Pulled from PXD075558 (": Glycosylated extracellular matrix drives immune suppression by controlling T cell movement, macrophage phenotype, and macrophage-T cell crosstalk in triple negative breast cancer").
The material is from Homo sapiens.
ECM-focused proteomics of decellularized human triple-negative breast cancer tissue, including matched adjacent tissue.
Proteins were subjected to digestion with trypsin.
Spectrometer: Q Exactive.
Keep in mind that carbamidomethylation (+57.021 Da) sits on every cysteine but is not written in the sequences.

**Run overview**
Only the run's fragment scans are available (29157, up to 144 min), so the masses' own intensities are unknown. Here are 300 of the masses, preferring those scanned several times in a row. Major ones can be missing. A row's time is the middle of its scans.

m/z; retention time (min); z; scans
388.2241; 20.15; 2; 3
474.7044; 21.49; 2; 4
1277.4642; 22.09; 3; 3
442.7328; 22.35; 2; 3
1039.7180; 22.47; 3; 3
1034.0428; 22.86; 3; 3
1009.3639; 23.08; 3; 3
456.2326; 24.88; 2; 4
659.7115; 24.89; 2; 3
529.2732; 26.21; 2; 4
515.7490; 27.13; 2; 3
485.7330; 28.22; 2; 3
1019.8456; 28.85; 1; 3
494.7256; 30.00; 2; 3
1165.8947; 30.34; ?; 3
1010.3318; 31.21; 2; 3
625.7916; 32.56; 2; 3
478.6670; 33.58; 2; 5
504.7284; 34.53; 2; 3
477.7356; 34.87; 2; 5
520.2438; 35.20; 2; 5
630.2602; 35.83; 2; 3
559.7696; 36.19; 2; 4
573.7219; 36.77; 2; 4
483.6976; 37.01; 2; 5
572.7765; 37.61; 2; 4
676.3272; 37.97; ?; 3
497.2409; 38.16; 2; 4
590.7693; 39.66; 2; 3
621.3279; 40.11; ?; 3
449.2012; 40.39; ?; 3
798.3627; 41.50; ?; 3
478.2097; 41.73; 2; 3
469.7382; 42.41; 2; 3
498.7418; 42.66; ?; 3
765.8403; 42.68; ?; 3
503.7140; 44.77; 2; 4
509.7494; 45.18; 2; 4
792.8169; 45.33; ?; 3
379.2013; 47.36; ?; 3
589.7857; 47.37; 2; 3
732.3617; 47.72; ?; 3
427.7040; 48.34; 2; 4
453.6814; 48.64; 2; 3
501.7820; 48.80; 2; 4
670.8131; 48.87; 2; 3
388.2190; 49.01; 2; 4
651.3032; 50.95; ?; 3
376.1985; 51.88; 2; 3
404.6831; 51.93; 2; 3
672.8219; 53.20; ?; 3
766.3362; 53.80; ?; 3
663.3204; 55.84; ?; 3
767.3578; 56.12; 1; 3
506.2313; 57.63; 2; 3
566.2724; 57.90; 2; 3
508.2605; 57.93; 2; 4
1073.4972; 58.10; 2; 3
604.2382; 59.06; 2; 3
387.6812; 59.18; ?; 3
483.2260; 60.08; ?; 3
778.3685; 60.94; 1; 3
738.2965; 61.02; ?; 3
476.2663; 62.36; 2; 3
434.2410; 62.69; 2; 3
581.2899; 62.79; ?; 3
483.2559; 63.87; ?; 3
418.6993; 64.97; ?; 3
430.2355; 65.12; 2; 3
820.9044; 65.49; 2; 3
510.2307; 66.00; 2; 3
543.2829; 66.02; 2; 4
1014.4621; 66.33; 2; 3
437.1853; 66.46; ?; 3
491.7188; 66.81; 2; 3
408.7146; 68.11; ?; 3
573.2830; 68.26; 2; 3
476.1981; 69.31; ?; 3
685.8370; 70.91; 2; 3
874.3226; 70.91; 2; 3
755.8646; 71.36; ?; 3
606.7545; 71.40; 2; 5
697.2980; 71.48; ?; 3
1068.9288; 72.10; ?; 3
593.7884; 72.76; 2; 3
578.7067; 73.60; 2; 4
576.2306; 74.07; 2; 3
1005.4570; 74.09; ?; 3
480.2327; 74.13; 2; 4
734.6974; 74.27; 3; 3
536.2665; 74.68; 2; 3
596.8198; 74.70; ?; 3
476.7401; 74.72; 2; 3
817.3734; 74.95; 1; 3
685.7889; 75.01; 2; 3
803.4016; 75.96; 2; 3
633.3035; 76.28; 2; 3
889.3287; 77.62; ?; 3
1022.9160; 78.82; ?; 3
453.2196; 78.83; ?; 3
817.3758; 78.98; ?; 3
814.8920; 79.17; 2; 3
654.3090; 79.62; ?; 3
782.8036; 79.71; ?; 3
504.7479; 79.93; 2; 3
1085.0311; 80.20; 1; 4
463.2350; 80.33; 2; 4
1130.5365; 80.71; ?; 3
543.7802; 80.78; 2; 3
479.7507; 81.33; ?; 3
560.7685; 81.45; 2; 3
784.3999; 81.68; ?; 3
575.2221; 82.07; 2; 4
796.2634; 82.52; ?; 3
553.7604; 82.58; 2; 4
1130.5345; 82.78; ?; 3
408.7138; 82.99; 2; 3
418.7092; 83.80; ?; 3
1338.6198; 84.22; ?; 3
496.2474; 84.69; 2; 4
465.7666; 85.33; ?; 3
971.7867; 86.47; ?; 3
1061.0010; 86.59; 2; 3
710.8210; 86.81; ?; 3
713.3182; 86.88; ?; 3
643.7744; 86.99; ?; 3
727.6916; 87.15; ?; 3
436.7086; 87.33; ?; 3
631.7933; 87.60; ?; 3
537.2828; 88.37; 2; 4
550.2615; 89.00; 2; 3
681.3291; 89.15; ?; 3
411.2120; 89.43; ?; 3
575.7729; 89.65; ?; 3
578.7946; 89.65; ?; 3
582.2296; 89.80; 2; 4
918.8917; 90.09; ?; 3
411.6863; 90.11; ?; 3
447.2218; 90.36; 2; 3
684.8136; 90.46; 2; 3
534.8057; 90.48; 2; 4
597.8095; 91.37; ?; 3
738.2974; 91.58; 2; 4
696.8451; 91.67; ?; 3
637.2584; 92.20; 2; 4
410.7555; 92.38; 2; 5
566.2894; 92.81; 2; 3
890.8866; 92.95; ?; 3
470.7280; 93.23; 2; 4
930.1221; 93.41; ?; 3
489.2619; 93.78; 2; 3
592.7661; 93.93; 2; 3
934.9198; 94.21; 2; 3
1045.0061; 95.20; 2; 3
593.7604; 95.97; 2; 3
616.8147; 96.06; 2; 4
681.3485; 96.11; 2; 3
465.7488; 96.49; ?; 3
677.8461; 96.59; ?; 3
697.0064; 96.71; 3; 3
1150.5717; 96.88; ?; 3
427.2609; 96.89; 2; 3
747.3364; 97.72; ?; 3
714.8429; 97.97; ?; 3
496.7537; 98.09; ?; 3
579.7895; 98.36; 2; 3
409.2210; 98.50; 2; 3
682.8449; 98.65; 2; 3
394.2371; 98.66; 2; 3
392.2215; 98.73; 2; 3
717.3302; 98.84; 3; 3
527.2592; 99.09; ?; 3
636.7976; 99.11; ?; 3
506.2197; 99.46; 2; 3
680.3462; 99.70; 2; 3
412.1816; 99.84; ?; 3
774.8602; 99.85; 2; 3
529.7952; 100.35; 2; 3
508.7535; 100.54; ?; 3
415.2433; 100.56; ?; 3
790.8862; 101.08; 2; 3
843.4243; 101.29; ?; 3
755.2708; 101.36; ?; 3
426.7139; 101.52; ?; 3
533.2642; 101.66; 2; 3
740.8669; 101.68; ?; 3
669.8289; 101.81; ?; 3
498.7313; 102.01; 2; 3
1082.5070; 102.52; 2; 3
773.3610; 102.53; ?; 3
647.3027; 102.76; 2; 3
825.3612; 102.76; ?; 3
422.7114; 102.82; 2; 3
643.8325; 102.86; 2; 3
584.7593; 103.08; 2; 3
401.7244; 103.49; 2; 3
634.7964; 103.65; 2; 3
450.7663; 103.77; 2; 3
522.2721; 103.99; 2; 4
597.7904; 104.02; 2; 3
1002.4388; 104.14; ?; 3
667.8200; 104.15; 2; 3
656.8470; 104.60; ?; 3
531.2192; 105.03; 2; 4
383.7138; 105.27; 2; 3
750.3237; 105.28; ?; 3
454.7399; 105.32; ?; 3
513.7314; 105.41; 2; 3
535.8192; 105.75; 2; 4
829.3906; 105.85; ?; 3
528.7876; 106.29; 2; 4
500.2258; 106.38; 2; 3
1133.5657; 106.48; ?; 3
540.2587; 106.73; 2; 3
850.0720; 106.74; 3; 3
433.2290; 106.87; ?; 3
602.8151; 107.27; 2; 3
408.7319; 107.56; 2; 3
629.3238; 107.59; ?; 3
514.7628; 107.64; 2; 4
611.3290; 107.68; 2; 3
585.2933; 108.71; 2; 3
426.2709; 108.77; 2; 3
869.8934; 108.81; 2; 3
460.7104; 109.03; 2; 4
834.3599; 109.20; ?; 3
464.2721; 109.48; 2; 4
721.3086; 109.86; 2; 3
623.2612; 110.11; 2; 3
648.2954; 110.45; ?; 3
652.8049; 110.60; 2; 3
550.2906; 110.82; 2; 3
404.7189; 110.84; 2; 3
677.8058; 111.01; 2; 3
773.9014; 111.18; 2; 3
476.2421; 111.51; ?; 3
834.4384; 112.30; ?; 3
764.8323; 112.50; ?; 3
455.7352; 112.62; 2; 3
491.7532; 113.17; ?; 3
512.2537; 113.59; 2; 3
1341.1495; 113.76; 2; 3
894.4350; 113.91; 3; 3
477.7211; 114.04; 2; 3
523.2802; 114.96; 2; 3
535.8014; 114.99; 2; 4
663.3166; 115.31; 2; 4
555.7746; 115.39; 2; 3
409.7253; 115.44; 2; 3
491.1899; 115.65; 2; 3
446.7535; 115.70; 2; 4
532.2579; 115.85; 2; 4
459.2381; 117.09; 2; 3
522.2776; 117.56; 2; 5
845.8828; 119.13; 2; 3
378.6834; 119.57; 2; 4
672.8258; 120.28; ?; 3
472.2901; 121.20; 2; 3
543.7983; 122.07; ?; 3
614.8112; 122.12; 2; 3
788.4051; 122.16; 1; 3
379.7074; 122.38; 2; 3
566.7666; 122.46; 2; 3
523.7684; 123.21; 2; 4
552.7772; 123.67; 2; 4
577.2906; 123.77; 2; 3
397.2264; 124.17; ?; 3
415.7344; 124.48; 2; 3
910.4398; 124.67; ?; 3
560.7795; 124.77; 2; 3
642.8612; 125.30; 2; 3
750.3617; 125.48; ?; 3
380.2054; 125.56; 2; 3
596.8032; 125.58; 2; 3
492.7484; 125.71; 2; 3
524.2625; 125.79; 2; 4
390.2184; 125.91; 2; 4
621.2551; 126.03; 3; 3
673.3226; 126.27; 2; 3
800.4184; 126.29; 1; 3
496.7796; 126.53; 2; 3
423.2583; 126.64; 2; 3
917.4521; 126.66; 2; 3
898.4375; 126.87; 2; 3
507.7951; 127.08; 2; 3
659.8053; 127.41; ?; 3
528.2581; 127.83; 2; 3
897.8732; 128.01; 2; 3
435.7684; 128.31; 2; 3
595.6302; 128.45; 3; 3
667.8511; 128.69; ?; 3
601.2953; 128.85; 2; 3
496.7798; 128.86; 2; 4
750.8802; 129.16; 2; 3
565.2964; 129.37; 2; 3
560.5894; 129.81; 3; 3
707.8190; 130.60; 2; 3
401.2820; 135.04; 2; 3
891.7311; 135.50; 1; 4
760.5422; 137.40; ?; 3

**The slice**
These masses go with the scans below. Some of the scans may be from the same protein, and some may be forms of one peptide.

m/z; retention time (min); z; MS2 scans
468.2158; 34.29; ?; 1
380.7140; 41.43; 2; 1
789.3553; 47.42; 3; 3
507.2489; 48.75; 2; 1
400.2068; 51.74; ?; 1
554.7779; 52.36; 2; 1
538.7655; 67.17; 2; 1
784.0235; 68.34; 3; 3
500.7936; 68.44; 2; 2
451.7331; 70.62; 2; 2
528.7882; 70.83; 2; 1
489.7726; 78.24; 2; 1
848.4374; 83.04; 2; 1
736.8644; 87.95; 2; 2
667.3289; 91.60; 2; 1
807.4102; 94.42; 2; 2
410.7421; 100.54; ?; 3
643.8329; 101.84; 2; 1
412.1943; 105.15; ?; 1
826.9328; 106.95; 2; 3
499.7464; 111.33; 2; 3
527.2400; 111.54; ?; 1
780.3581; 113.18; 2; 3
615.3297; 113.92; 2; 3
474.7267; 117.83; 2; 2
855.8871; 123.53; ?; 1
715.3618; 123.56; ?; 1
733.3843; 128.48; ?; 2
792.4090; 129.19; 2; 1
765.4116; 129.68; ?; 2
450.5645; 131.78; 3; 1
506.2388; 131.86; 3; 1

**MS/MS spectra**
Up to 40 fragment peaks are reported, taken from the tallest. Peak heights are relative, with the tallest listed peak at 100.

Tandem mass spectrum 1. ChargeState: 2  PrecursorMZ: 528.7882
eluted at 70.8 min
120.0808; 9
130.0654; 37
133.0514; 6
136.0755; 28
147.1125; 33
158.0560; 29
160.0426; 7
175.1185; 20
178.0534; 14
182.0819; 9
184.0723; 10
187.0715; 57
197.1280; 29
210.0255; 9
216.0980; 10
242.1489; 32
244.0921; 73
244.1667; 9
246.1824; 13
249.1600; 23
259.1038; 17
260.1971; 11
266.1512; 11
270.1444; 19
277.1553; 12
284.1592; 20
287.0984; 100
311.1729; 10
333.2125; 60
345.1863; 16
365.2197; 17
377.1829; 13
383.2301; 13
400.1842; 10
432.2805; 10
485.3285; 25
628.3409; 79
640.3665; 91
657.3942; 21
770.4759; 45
Rank 1: (carb)-GGEIQPVSVK [85%]
What each peak is: 287.10 b3, 640.37 y6-NH3, 333.21 y3, 187.07 internal GE, 770.48 y7, 147.11 y1, 242.15 internal IQ, 197.13 internal PV, 158.06 b2, 657.39 y6, 284.16 internal PVS, 259.10 a3, 383.23 internal PVSV, 246.18 y2, 266.15 internal PVS-H2O, 400.18 b4, 432.28 y4

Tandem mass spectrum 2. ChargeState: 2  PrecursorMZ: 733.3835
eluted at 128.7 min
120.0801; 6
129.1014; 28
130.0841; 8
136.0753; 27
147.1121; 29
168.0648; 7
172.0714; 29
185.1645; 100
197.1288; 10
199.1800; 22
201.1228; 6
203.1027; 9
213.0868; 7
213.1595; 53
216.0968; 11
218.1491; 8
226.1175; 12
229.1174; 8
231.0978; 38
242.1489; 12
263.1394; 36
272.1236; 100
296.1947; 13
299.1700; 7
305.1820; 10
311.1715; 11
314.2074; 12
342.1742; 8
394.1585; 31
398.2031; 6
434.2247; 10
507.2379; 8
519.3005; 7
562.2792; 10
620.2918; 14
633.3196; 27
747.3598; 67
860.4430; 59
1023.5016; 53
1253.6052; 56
Rank 1: VITEYLNAQESAK [99%]
What each peak is: 185.16 a2, 747.36 y7, 860.44 y8, 1253.61 y11, 1023.50 y9, 213.16 b2, 231.10 internal TE, 394.16 internal TEY, 147.11 y1, 129.10 y1-H2O, 136.08 imm Y, 633.32 y6, 296.19 b3-H2O, 314.21 b3, 305.18 y3, 562.28 y5, 434.22 y4, 203.10 internal TE-CO, 130.08 y1-NH3, 218.15 y2, 213.09 internal TE-H2O, 299.17 internal LNA, 201.12 y2-NH3

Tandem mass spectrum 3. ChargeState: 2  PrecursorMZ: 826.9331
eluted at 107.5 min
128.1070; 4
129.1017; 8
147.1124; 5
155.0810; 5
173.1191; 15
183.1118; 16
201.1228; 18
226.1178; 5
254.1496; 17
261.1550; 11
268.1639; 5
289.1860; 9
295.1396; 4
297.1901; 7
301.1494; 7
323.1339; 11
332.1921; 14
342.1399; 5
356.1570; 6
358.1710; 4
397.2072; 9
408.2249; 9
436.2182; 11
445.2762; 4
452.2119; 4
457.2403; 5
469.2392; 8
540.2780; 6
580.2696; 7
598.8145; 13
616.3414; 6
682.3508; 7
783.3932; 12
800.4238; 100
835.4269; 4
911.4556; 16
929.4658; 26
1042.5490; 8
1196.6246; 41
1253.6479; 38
Rank 1: VTAQGPGLEPSGNIANK [99%]
What each peak is: 800.42 y8, 1196.62 y12, 1253.65 y13, 929.47 y9, 201.12 b2, 254.15 b3-H2O, 183.11 b2-H2O, 911.46 y9-H2O, 332.19 y3, 598.81 y12++, 783.39 y8-NH3, 261.16 y2, 397.21 internal PGLE, 1042.55 y10, 129.10 y1-H2O, 469.24 internal PSGNI, 682.35 y14-H2O++, 301.15 internal TAQ, 540.28 internal PSGNIA, 356.16 internal PSGN, 616.34 y6, 155.08 internal GP, 147.11 y1, 457.24 b5, 268.16 internal PGL, 835.43 b9-H2O, 445.28 y4, 358.17 internal TAQG

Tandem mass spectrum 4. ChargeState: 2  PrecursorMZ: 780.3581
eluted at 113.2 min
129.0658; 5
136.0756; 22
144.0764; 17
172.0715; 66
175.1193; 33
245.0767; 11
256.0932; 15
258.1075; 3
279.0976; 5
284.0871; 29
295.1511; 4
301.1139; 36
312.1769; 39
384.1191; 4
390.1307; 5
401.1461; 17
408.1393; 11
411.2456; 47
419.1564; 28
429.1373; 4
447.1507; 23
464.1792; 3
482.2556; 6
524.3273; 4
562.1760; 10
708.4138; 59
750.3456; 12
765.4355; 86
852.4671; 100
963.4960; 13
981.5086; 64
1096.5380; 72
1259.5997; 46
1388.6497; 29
Rank 1: (carb)-QEYDESGPSIVHR [75%]
What each peak is: 852.47 y8, 765.44 y7, 1096.54 y10, 172.07 b1, 981.51 y9, 708.41 y6, 411.25 y3, 1259.60 y11, 312.18 y2, 301.11 b2, 175.12 y1, 284.09 b2-NH3, 1388.65 y12, 447.15 b3-NH3, 136.08 imm Y, 144.08 a1, 963.50 y9-H2O, 408.14 internal EYD, 245.08 internal DE, 562.18 b4-NH3, 482.26 y9-H2O++, 390.13 internal EYD-H2O, 279.10 internal YD, 524.33 y4, 295.15 y2-NH3, 464.18 b3

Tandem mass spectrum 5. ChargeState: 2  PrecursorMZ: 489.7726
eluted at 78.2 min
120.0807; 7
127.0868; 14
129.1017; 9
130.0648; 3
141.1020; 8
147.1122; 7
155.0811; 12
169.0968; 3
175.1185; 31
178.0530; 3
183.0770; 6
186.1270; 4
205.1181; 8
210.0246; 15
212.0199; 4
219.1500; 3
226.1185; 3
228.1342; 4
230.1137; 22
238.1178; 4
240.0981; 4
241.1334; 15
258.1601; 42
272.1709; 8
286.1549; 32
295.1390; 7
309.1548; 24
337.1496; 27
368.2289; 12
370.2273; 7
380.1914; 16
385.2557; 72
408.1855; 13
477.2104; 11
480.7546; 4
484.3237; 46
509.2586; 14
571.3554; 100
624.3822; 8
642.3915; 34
Rank 1: (pyro)-QAGPASVPLR [99%]
What each peak is: 571.36 y5, 385.26 y3, 484.32 y4, 642.39 y6, 175.12 y1, 337.15 b4, 309.15 a4, 380.19 a5, 408.19 b5, 155.08 a2, 368.23 y3-NH3, 477.21 b6-H2O, 624.38 y6-H2O, 141.10 internal PA-CO, 370.23 y7++, 183.08 b2, 240.10 b3, 226.12 internal AGP, 169.10 internal PA

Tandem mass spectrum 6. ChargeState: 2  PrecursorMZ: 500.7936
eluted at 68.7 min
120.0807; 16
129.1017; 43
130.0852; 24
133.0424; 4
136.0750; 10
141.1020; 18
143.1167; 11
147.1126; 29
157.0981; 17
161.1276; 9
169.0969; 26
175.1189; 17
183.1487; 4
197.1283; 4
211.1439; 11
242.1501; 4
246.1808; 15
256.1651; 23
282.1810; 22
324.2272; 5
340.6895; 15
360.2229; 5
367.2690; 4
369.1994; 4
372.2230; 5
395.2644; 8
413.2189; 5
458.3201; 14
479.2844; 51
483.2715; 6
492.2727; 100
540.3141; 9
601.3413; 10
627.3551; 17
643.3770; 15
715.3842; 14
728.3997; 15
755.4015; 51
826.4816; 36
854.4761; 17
Rank 1: SRPSDVIVK [55%]
What each peak is: 492.27 precursor-NH3++, 755.40 b7, 129.10 y1-H2O, 826.48 a8, 147.11 y1, 130.09 y1-NH3, 854.48 b8, 643.38 y6-NH3, 246.18 y2, 369.20 b7-H2O++

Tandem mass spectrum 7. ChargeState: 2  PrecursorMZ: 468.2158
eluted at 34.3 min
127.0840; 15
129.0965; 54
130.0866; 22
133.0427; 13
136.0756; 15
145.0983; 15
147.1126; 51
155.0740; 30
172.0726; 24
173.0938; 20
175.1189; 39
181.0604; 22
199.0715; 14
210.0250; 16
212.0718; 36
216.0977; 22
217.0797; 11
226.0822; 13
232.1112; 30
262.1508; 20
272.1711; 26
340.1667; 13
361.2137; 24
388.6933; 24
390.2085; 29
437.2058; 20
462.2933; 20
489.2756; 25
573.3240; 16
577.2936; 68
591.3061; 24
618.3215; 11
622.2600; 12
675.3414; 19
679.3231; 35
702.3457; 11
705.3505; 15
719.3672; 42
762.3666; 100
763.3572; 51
Rank 1: (ac)-MSGENVTR [99%]
What each peak is: 762.37 y7, 175.12 y1, 489.28 y4, 675.34 y6, 618.32 y5

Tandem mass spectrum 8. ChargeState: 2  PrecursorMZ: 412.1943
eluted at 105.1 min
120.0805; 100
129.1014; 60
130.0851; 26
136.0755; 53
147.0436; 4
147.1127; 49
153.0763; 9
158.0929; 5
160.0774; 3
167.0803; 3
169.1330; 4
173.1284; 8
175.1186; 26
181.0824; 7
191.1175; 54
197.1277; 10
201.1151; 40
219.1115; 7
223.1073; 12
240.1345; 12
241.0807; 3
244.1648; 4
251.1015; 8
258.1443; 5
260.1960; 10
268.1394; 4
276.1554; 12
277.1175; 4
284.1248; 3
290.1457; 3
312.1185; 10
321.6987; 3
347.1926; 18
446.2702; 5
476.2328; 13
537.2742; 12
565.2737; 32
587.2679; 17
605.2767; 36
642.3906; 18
Rank 1: AFEEAEK [99%]
What each peak is: 120.08 imm F, 129.10 y1-H2O, 191.12 a2, 147.11 y1, 605.28 y5, 130.09 y1-NH3, 347.19 y3, 587.27 y5-H2O, 476.23 y4, 276.16 y2, 219.11 b2, 258.14 y2-H2O, 277.12 internal FE

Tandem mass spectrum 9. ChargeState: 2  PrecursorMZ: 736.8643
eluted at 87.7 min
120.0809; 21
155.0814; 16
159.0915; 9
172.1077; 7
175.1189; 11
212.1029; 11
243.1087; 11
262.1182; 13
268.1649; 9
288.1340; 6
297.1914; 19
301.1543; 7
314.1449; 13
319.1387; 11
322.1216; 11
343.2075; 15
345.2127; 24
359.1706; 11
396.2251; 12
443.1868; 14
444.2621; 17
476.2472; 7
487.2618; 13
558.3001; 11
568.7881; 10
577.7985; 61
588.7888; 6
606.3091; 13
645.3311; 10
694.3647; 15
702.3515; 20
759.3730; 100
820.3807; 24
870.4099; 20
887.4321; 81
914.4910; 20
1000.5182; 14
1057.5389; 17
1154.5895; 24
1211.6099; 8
Rank 1: (carb)-AFGPGLQGGSAGSPAR [75%]
What each peak is: 759.37 y9, 887.43 y10, 577.80 y13++, 1154.59 y13, 120.08 imm F, 702.35 y8, 870.41 y10-NH3, 1057.54 y12, 155.08 internal GP, 343.21 y3, 1000.52 y11, 487.26 y5, 262.12 b2, 606.31 y14++, 396.23 internal PGLQ, 359.17 internal FGPG, 212.10 internal GPG, 175.12 y1, 243.11 internal QGG, 558.30 y6, 319.14 b3, 568.79 y13-H2O++, 645.33 y7, 268.16 internal PGL, 1211.61 y14

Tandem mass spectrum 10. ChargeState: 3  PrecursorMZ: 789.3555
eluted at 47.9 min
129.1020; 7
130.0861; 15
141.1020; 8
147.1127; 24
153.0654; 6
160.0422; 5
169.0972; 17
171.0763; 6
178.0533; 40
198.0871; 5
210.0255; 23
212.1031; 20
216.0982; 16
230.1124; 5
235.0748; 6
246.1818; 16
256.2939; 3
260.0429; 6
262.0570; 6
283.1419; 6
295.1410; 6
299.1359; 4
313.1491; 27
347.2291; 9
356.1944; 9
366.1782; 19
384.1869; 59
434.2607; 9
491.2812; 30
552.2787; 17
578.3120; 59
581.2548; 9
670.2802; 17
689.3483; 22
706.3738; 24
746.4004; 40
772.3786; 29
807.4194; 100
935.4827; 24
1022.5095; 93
Rank 1: APNTPASGANGDGSM(ox)SQTQSGSTVK [99%]
What each peak is: 807.42 y8, 1022.51 y10, 578.31 y6, 384.19 b4, 491.28 y5, 313.15 internal PNT, 935.48 y9, 706.37 y7, 147.11 y1, 689.35 y7-NH3, 212.10 internal PN, 366.18 b4-H2O, 552.28 b6, 169.10 b2, 216.10 internal NT, 246.18 y2, 130.09 y1-NH3, 347.23 y3, 356.19 a4, 434.26 y4, 141.10 a2, 129.10 y1-H2O, 295.14 internal PNT-H2O, 235.07 internal SM(ox), 283.14 b3, 230.11 internal QT, 198.09 internal NT-H2O

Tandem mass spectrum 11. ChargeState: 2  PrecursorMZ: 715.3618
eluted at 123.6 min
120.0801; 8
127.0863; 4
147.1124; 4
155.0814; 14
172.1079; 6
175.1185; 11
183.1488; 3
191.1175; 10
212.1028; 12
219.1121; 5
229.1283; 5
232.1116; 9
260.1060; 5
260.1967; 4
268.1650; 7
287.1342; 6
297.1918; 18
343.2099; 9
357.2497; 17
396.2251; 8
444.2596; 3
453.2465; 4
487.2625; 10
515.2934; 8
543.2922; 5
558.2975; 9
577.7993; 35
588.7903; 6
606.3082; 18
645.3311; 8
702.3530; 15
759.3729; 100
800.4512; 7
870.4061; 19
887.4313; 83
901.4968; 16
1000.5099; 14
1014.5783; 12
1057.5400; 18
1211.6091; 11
Rank 1: AFGPGLQGGSAGSPAR [99%]
What each peak is: 759.37 y9, 887.43 y10, 577.80 y13++, 870.41 y10-NH3, 606.31 y14++, 1057.54 y12, 702.35 y8, 1000.51 y11, 155.08 internal GP, 212.10 internal GPG, 175.12 y1, 1211.61 y14, 191.12 a2, 487.26 y5, 343.21 y3, 558.30 y6, 396.23 internal PGLQ, 645.33 y7, 120.08 imm F, 515.29 a6, 268.17 internal PGL, 219.11 b2, 543.29 b6, 229.13 y2-NH3, 453.25 internal PGLQG, 127.09 internal GP-CO

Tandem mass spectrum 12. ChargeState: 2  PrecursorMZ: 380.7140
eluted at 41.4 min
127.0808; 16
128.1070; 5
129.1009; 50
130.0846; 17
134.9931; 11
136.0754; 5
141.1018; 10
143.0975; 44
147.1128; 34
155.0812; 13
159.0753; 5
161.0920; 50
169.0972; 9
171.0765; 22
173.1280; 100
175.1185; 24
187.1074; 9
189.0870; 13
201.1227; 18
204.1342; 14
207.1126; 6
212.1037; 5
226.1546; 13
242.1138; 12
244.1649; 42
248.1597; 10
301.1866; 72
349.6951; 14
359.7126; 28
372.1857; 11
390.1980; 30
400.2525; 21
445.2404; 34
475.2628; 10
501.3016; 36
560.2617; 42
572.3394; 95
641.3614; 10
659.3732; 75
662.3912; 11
Rank 1: TSATVGPK [99%]
What each peak is: 173.13 internal TV-CO, 572.34 y6, 659.37 y7, 301.19 y3, 161.09 a2, 129.10 y1-H2O, 244.16 y2, 501.30 y5, 147.11 y1, 171.08 b2-H2O, 400.25 y4, 201.12 internal TV, 130.08 y1-NH3, 189.09 b2, 226.15 y2-H2O, 155.08 internal GP, 242.11 b3-H2O, 641.36 y7-H2O, 159.08 internal SA

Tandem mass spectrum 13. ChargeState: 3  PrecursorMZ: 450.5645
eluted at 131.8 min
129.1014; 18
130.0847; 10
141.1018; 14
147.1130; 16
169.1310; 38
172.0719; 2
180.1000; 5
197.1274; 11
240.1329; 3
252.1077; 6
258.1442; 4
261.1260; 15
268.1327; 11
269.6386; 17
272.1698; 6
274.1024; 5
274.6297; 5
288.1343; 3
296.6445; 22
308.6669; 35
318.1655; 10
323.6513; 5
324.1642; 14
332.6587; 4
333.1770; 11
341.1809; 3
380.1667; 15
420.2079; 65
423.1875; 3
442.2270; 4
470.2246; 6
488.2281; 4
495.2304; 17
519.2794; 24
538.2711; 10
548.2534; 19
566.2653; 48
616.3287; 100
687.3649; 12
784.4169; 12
Rank 1: SVHNGAPAPVSGEK [99%]
What each peak is: 616.33 y6, 420.21 y4, 566.27 b6, 308.67 y6++, 519.28 y5, 548.25 b6-H2O, 129.10 y1-H2O, 495.23 b5, 147.11 y1, 380.17 internal HNGA, 324.16 b3, 687.36 y7, 784.42 y8, 333.18 y3, 197.13 internal PV, 130.08 y1-NH3, 538.27 a6, 252.11 internal HN, 470.22 internal PVSGE, 274.63 b6-H2O++, 274.10 internal SGE, 323.65 b7-NH3++, 258.14 y2-H2O, 240.13 internal APA, 341.18 internal PVSG, 172.07 internal NG

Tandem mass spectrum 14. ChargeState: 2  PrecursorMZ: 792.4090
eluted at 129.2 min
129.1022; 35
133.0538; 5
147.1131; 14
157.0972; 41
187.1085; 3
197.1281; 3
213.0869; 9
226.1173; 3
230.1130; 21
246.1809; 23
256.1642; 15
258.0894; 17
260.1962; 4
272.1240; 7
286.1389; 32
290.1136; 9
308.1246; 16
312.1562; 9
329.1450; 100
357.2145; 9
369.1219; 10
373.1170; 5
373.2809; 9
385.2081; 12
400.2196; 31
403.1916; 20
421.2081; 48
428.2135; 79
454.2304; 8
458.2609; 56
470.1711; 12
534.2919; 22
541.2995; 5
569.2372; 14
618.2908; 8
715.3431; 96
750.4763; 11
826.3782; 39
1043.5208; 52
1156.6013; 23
Rank 1: (carb)-LGDVISIQPCPDVK [90%]
What each peak is: 329.15 b3, 715.34 y6, 428.21 b4, 458.26 y4, 1043.52 y9, 157.10 b1, 826.38 y7-NH3, 129.10 a1, 400.22 a4, 246.18 y2, 1156.60 y10, 258.09 internal PC, 147.11 y1, 569.24 internal PCPDV, 385.21 internal GDVI, 470.17 internal PCPD, 312.16 internal PDV, 213.09 internal PD, 618.29 y5, 272.12 internal GDV, 541.30 b5, 373.12 internal CPD, 226.12 internal QP

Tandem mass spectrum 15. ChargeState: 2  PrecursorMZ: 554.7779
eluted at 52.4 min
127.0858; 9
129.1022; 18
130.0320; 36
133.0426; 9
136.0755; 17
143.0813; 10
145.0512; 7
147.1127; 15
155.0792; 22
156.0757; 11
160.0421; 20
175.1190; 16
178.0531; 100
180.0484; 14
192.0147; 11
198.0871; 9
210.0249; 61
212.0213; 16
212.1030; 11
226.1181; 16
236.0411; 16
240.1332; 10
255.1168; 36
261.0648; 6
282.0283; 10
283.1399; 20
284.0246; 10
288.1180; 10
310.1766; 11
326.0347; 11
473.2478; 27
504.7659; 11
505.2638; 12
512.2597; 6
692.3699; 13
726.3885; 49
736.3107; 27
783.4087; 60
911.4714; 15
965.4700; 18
Rank 1: (carb)-GPGAGPGVGGPSR [80%]
What each peak is: 783.41 y9, 726.39 y8, 473.25 y5, 283.14 internal PGAG, 226.12 internal PGA, 175.12 y1, 911.47 y11, 505.26 y12++ isotope, 212.10 internal GPG, 504.77 y12++, 198.09 b2

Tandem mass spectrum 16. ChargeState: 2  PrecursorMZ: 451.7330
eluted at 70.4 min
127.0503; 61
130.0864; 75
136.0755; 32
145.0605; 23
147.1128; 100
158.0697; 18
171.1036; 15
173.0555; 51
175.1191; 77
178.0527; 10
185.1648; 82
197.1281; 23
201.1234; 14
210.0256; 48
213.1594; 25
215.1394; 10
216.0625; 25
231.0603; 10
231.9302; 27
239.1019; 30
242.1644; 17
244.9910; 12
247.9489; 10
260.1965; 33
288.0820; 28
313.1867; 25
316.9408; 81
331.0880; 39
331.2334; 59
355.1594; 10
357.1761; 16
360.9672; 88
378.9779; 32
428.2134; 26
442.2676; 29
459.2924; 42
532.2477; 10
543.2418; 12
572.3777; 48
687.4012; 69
Rank 1: (carb)-GDDLQAIK [85%]
What each peak is: 147.11 y1, 130.09 y1-NH3, 687.40 y6, 331.23 y3, 572.38 y5, 459.29 y4, 331.09 b3, 260.20 y2, 442.27 y4-NH3, 428.21 internal DLQA, 216.06 b2, 313.19 internal LQA, 357.18 internal DLQ

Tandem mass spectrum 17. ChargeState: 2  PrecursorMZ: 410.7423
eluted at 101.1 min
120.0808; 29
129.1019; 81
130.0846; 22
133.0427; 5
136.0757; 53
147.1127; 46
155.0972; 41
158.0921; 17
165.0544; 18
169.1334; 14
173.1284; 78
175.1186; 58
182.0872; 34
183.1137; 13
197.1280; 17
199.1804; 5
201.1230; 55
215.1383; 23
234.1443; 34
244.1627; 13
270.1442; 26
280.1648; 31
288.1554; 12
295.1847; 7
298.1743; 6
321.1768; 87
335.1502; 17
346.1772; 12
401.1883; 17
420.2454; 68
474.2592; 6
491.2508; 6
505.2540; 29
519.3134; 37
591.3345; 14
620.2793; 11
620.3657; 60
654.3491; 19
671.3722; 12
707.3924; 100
Rank 1: ISTVVSSK [99%]
What each peak is: 707.39 y7, 321.18 y3, 129.10 y1-H2O, 173.13 a2, 420.25 y4, 620.37 y6, 201.12 b2, 147.11 y1, 519.31 y5, 234.14 y2, 270.14 internal STV-H2O, 130.08 y1-NH3, 183.11 b2-H2O, 288.16 internal STV

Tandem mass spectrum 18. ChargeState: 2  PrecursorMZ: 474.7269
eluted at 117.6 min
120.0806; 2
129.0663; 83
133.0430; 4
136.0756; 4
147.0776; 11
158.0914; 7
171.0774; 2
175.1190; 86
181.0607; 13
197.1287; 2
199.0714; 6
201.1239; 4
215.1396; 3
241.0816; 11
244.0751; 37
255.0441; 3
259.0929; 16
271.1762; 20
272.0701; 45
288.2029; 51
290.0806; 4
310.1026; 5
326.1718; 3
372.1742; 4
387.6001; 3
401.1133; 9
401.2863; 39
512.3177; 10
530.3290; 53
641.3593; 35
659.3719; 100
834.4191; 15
Rank 1: ECEEIIR [99%]
What each peak is: 659.37 y5, 175.12 y1, 530.33 y4, 288.20 y2, 272.07 b2-H2O, 401.29 y3, 641.36 y5-H2O, 271.18 y2-NH3, 259.09 internal EE, 241.08 internal EE-H2O, 512.32 y4-H2O, 401.11 b3-H2O, 158.09 y1-NH3, 290.08 b2, 133.04 imm C(cam), 372.17 internal EEI

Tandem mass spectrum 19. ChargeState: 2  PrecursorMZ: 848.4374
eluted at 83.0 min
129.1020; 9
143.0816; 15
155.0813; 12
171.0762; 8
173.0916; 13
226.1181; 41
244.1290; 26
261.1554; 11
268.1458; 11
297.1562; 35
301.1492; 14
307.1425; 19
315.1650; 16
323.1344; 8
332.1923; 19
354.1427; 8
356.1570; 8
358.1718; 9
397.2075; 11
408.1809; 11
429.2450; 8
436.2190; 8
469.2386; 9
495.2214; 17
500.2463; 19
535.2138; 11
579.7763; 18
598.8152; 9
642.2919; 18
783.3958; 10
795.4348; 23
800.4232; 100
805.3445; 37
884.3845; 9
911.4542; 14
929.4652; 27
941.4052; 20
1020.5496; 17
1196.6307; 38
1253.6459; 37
Relative to scan 3, this peptide measures about 43.01 Da heavier. Recurring here: that scan's y2, y3, y8, y9, y12, y12++ and y13. Moved by the same mass: scan 3's b2 to 244.13, b5 to 500.25.
Rank 1: (carb)-VTAQGPGLEPSGNIANK [85%]
What each peak is: 800.42 y8, 226.12 b2-H2O, 1196.63 y12, 1253.65 y13, 297.16 b3-H2O, 929.47 y9, 244.13 b2, 500.25 b5, 332.19 y3, 315.17 b3, 143.08 b1, 911.45 y9-H2O, 301.15 internal TAQ, 173.09 internal TA, 155.08 internal GP, 261.16 y2, 397.21 internal PGLE, 783.40 y8-NH3, 469.24 internal PSGNI, 358.17 internal TAQG, 129.10 y1-H2O, 598.82 y12++, 356.16 internal PSGN

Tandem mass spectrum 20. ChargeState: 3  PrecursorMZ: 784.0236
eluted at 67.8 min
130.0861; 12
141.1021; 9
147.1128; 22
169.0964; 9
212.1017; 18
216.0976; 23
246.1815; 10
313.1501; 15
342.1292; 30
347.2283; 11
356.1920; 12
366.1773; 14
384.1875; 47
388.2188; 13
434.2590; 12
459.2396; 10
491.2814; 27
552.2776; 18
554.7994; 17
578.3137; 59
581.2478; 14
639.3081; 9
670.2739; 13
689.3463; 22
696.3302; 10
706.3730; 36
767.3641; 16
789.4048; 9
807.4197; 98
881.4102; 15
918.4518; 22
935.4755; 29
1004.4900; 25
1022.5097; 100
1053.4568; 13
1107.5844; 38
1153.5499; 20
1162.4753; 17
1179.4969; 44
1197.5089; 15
Against scan 10, the neutral mass is about 16.00 Da lighter. Recurring here: scan 10's y3, y4, y5, y6, y7, y8, y9 and y10.
Rank 1: APNTPASGANGDGSMSQTQSGSTVK [99%]
What each peak is: 1022.51 y10, 807.42 y8, 578.31 y6, 384.19 b4, 1179.50 b14-H2O, 706.37 y7, 935.48 y9, 491.28 y5, 1004.49 y10-H2O, 216.10 internal NT, 918.45 y9-NH3, 147.11 y1, 689.35 y7-NH3, 1153.55 y11, 212.10 internal PN, 552.28 b6, 767.36 b9, 313.15 internal PNT, 1197.51 b14, 881.41 b10, 366.18 b4-H2O, 1053.46 b12, 356.19 a4, 130.09 y1-NH3, 434.26 y4, 347.23 y3, 246.18 y2, 459.24 y9-H2O++, 696.33 b8, 789.40 y8-H2O, 169.10 b2, 141.10 a2, 639.31 b7

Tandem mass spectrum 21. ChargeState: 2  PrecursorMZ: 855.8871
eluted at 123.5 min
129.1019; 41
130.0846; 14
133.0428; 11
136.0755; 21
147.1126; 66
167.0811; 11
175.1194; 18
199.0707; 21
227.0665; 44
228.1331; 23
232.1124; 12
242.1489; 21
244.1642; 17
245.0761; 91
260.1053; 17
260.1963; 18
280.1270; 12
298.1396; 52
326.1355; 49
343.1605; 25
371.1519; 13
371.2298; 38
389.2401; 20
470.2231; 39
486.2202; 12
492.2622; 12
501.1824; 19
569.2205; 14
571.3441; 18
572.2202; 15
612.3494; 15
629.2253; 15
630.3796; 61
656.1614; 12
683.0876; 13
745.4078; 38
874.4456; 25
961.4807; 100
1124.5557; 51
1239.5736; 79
Rank 1: EDVQDYSEDLQEIK [99%]
What each peak is: 961.48 y8, 245.08 b2, 1239.57 y10, 147.11 y1, 630.38 y5, 1124.56 y9, 326.14 b3-H2O, 227.07 b2-H2O, 129.10 y1-H2O, 745.41 y6, 371.23 y3-H2O, 874.45 y7, 343.16 internal DVQ, 228.13 internal VQ, 136.08 imm Y, 242.15 internal LQ, 389.24 y3, 260.20 y2, 130.08 y1-NH3, 569.22 b5-H2O, 486.22 internal EDLQ

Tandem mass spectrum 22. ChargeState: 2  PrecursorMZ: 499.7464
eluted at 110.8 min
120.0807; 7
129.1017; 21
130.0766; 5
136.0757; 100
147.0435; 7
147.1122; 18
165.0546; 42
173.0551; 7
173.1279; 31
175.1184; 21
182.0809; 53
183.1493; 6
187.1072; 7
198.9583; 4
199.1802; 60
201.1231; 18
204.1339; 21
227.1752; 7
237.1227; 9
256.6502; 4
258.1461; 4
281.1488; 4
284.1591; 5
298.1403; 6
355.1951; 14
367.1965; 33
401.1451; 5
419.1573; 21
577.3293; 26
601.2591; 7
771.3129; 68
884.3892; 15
Rank 1: none found

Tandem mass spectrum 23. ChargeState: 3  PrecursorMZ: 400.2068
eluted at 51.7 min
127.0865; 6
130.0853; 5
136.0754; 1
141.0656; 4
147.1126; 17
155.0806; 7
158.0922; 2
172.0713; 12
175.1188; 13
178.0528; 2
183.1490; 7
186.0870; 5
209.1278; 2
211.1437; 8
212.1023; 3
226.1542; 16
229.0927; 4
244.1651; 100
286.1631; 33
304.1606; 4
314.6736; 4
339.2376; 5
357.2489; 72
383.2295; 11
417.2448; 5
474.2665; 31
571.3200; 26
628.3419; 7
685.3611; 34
Rank 1: EISPGSGPGEIR [90%]
What each peak is: 286.16 y5++, 474.27 y4, 571.32 y5, 175.12 y1, 628.34 y6, 417.24 y3, 314.67 y6++, 212.10 internal GPG, 158.09 y1-NH3, 209.13 y3++

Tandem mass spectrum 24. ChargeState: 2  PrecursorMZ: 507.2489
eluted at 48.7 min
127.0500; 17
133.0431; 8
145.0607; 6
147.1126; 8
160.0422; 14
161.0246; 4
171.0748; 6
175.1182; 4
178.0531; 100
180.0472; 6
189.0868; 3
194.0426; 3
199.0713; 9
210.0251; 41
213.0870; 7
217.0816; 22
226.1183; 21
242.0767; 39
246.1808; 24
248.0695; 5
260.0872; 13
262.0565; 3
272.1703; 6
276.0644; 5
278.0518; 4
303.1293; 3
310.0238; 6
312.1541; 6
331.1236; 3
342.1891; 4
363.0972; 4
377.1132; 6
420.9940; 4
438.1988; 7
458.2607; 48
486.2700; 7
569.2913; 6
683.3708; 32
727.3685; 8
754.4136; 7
Rank 1: (carb)-TDAPQPDVK [90%]
What each peak is: 458.26 y4, 242.08 b2-H2O, 683.37 y6, 246.18 y2, 260.09 b2, 147.11 y1, 438.20 internal PQPD, 754.41 y7, 312.15 internal PDV, 569.29 y5-NH3, 145.06 b1, 342.19 y6++, 303.13 a3, 331.12 b3

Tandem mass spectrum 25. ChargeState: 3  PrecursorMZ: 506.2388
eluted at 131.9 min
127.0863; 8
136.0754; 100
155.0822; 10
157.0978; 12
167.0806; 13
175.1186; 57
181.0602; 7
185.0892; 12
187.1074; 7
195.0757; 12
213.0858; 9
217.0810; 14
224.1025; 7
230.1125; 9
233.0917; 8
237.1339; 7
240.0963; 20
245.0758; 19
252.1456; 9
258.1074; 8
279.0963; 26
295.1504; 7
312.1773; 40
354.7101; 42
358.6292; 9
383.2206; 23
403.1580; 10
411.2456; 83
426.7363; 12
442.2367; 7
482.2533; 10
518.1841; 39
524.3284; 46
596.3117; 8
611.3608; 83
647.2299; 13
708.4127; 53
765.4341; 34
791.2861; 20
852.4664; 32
Rank 1: QEYDESGPSIVHR [99%]
What each peak is: 136.08 imm Y, 611.36 y5, 411.25 y3, 175.12 y1, 708.41 y6, 524.33 y4, 354.71 y6++, 312.18 y2, 518.18 b4-H2O, 765.43 y7, 852.47 y8, 279.10 internal YD, 383.22 y7++, 791.29 b7-H2O, 240.10 b2-H2O, 245.08 internal DE, 217.08 internal ES, 647.23 b5-H2O, 426.74 y8++, 155.08 internal GP, 482.25 y9-H2O++, 403.16 b3-H2O, 230.11 a2, 127.09 internal GP-CO, 258.11 b2, 295.15 y2-NH3, 237.13 internal VH

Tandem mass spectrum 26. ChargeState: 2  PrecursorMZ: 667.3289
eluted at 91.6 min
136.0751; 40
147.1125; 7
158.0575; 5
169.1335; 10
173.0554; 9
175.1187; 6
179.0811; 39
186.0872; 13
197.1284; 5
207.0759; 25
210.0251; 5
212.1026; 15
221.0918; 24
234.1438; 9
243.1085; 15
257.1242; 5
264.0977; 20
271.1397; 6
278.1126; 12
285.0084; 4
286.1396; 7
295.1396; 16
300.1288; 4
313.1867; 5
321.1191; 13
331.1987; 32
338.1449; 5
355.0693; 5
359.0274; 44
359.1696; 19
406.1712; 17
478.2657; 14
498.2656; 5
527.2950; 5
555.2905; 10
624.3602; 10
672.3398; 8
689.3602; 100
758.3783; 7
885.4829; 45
Rank 1: (carb)-YGGQPVPNFPSK [90%]
What each peak is: 689.36 y6, 885.48 y8, 136.08 imm Y, 179.08 a1, 331.20 y3, 207.08 b1, 264.10 b2, 359.17 internal PNF, 243.11 internal GGQ, 212.10 internal PN, 478.27 y4, 186.09 internal GQ, 321.12 b3, 169.13 internal PV-CO, 555.29 y11-H2O++, 234.14 y2, 672.34 y6-NH3, 147.11 y1, 313.19 y3-H2O, 498.27 y9-H2O++, 197.13 internal PV

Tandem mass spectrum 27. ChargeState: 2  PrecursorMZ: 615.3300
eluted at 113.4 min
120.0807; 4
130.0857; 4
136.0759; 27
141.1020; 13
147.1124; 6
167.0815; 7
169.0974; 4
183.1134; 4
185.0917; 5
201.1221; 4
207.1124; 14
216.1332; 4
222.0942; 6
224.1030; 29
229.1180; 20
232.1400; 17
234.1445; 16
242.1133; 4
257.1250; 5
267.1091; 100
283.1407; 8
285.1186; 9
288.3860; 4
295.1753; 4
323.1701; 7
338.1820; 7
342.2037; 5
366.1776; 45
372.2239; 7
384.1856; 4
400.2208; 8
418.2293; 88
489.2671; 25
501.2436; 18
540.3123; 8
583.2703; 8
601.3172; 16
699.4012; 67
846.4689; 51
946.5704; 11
Rank 1: (carb)-GPSVFPLAPSSK [90%]
What each peak is: 267.11 b3-H2O, 418.23 y4, 699.40 y7, 846.47 y8, 366.18 b4-H2O, 489.27 y5, 234.14 y2, 141.10 internal AP-CO, 285.12 b3, 400.22 y4-H2O, 167.08 internal PS-H2O, 147.11 y1, 185.09 internal PS, 257.13 a3, 216.13 y2-H2O, 120.08 imm F, 169.10 internal AP, 384.19 b4, 130.09 y1-NH3

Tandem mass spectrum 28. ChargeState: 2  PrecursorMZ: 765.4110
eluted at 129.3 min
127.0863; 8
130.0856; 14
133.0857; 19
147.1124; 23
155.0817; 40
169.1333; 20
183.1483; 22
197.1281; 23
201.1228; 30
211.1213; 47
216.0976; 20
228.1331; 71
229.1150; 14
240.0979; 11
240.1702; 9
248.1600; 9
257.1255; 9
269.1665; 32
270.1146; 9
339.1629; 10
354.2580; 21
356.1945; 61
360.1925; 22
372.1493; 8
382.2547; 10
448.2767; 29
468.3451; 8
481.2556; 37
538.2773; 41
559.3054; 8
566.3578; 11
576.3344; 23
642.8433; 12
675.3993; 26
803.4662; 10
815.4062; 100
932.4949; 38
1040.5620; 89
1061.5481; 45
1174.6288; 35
Rank 1: VQQLEEQVQSLTK [99%]
What each peak is: 228.13 b2, 356.19 b3, 1061.55 y9, 932.49 y8, 1174.63 y10, 448.28 y4, 675.40 y6, 576.33 y5, 147.11 y1, 130.09 y1-NH3, 642.84 y11-H2O++, 803.47 y7, 339.16 b3-NH3, 248.16 y2, 559.31 y5-NH3

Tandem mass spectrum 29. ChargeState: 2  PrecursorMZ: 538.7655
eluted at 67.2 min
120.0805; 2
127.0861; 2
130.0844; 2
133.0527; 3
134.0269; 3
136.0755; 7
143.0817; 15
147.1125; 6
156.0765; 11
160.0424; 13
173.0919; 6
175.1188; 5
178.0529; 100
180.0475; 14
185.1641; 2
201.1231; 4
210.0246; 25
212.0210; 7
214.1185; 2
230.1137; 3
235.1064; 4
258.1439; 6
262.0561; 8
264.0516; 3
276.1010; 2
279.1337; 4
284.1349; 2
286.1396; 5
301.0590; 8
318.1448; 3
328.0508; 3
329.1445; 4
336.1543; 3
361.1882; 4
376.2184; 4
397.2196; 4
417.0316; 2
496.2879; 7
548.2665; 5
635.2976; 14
Rank 1: (carb)-VADISGDTQK [90%]
What each peak is: 143.08 b1, 635.30 y6, 258.14 y2-NH3, 147.11 y1, 548.27 y5, 329.14 b3, 376.22 y3, 130.08 y1-NH3, 214.12 b2

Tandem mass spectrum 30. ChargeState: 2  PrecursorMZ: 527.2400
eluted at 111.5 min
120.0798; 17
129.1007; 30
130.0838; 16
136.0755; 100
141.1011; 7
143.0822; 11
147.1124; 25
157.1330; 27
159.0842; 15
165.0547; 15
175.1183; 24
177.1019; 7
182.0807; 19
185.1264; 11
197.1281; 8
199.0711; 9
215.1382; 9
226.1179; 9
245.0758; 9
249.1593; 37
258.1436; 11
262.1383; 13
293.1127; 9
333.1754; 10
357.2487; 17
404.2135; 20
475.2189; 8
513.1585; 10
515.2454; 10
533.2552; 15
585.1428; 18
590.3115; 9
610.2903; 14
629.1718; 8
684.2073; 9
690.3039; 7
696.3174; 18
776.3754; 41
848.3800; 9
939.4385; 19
Rank 1: EDLYEAADK [99%]
What each peak is: 136.08 imm Y, 129.10 y1-H2O, 147.11 y1, 404.21 y4, 696.32 y6, 130.08 y1-NH3, 533.26 y5, 262.14 y2, 333.18 y3, 515.25 y5-H2O, 245.08 b2

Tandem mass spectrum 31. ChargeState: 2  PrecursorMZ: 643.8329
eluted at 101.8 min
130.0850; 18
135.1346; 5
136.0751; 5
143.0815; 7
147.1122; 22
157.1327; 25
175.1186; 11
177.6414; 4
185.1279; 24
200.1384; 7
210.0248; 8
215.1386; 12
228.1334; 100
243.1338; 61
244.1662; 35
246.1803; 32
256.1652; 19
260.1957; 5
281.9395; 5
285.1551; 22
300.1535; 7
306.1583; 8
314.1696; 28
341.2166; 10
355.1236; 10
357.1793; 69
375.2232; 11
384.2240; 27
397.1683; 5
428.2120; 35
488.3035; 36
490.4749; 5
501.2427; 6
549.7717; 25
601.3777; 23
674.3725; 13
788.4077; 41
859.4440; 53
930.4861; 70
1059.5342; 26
Rank 1: NLEALVEDIDR [90%]
What each peak is: 228.13 b2, 930.49 y8, 357.18 b3, 859.44 y7, 428.21 b4, 314.17 internal LEA, 1059.53 y9, 175.12 y1, 200.14 a2

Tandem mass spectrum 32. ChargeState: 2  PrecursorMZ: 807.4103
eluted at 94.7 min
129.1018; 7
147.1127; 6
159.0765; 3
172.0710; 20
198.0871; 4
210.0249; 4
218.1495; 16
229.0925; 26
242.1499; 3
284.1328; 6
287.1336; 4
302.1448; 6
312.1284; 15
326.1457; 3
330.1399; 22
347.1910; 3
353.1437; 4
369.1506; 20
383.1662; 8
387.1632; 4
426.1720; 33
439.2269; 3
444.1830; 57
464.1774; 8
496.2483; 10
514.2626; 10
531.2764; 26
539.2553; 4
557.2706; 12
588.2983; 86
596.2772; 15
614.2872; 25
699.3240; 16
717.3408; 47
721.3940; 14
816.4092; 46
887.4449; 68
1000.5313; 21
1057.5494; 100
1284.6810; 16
Rank 1: (carb)-GAGTGGLGLAVEGPSEAK [85%]
What each peak is: 1057.55 y11, 588.30 y6, 887.44 y9, 444.18 b6, 717.34 y7, 816.41 y8, 426.17 b6-H2O, 229.09 b3, 531.28 y5, 614.29 b8, 330.14 b4, 1000.53 y10, 369.15 b5-H2O, 172.07 b2, 1284.68 y14, 699.32 y7-H2O, 218.15 y2, 596.28 b8-H2O, 312.13 b4-H2O, 557.27 b7, 129.10 y1-H2O, 302.14 a4, 147.11 y1, 539.26 b7-H2O, 387.16 b5, 287.13 internal AGTG, 159.08 internal GT, 347.19 y3, 242.15 internal GLA

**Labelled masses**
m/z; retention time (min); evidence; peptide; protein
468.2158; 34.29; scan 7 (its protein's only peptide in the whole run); (ac)-MSGENVTR; OR6B3 (rests on one peptide)
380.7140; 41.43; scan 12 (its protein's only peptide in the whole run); TSATVGPK; H2AX (rests on one peptide)
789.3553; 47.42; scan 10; APNTPASGANGDGSM(ox)SQTQSGSTVK; Protease 1 (P15636) of Achromobacter lyticus, a contaminant
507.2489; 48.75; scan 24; (carb)-TDAPQPDVK; CANX
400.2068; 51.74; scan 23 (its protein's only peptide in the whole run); EISPGSGPGEIR; EPB41L2 (rests on one peptide)
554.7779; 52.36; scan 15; (carb)-GPGAGPGVGGPSR (uncertain); EMILIN1, if the peptide is right
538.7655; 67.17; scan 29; (carb)-VADISGDTQK; SND1
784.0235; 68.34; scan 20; APNTPASGANGDGSMSQTQSGSTVK; Protease 1 (P15636) of Achromobacter lyticus, a contaminant
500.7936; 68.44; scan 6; SRPSDVIVK (uncertain); -
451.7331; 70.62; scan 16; (carb)-GDDLQAIK; HNRNPC (or a close relative)
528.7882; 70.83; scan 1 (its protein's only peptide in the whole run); (carb)-GGEIQPVSVK; HSPE1 (rests on one peptide)
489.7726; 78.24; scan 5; (pyro)-QAGPASVPLR; PDIA3
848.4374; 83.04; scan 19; (carb)-VTAQGPGLEPSGNIANK; FLNA
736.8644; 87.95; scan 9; (carb)-AFGPGLQGGSAGSPAR (uncertain); FLNA, if the peptide is right
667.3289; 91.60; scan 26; (carb)-YGGQPVPNFPSK; FLNA
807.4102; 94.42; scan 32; (carb)-GAGTGGLGLAVEGPSEAK; FLNA
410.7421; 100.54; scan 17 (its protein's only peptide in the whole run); ISTVVSSK; SRP14 (rests on one peptide)
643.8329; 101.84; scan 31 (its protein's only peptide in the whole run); NLEALVEDIDR; NAP1L2 (rests on one peptide)
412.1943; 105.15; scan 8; AFEEAEK; VCP
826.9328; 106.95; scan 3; VTAQGPGLEPSGNIANK; FLNA
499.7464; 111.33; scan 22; not assigned; -
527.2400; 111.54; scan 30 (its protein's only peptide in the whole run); EDLYEAADK; PTGES2 (rests on one peptide)
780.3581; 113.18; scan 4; (carb)-QEYDESGPSIVHR (uncertain); ACTG1 (or a close relative), if the peptide is right
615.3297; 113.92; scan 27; (carb)-GPSVFPLAPSSK; Immunoglobulin gamma-1 heavy chain (P0DOX5) (or a close relative)
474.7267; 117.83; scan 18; ECEEIIR; FGB
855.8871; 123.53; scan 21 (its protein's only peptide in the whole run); EDVQDYSEDLQEIK; LETM1 (rests on one peptide)
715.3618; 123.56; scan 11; AFGPGLQGGSAGSPAR; FLNA
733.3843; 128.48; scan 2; VITEYLNAQESAK; SND1
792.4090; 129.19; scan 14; (carb)-LGDVISIQPCPDVK; VCP
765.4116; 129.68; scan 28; VQQLEEQVQSLTK; EMILIN1
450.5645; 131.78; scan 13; SVHNGAPAPVSGEK; COL6A3
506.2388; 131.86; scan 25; QEYDESGPSIVHR; ACTG1 (or a close relative)

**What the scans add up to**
- Scans 2 and 29: 2 peptides of Staphylococcal nuclease domain-containing protein 1 (SND1, Q7KZF4). These scans cover residues 504-513 and 874-886 of its 910 residues.
- Scans 3, 11, 19, 26 and 32: 4 peptides of Filamin-A (FLNA, P21333). These scans cover residues 384-400, 1072-1087, 1235-1246 and 1382-1399 of its 2647 residues. Scan 9 may belong here too.
- Scans 8 and 14: 2 peptides of Transitional endoplasmic reticulum ATPase (VCP, P55072). These scans cover residues 96-109 and 289-295 of its 806 residues.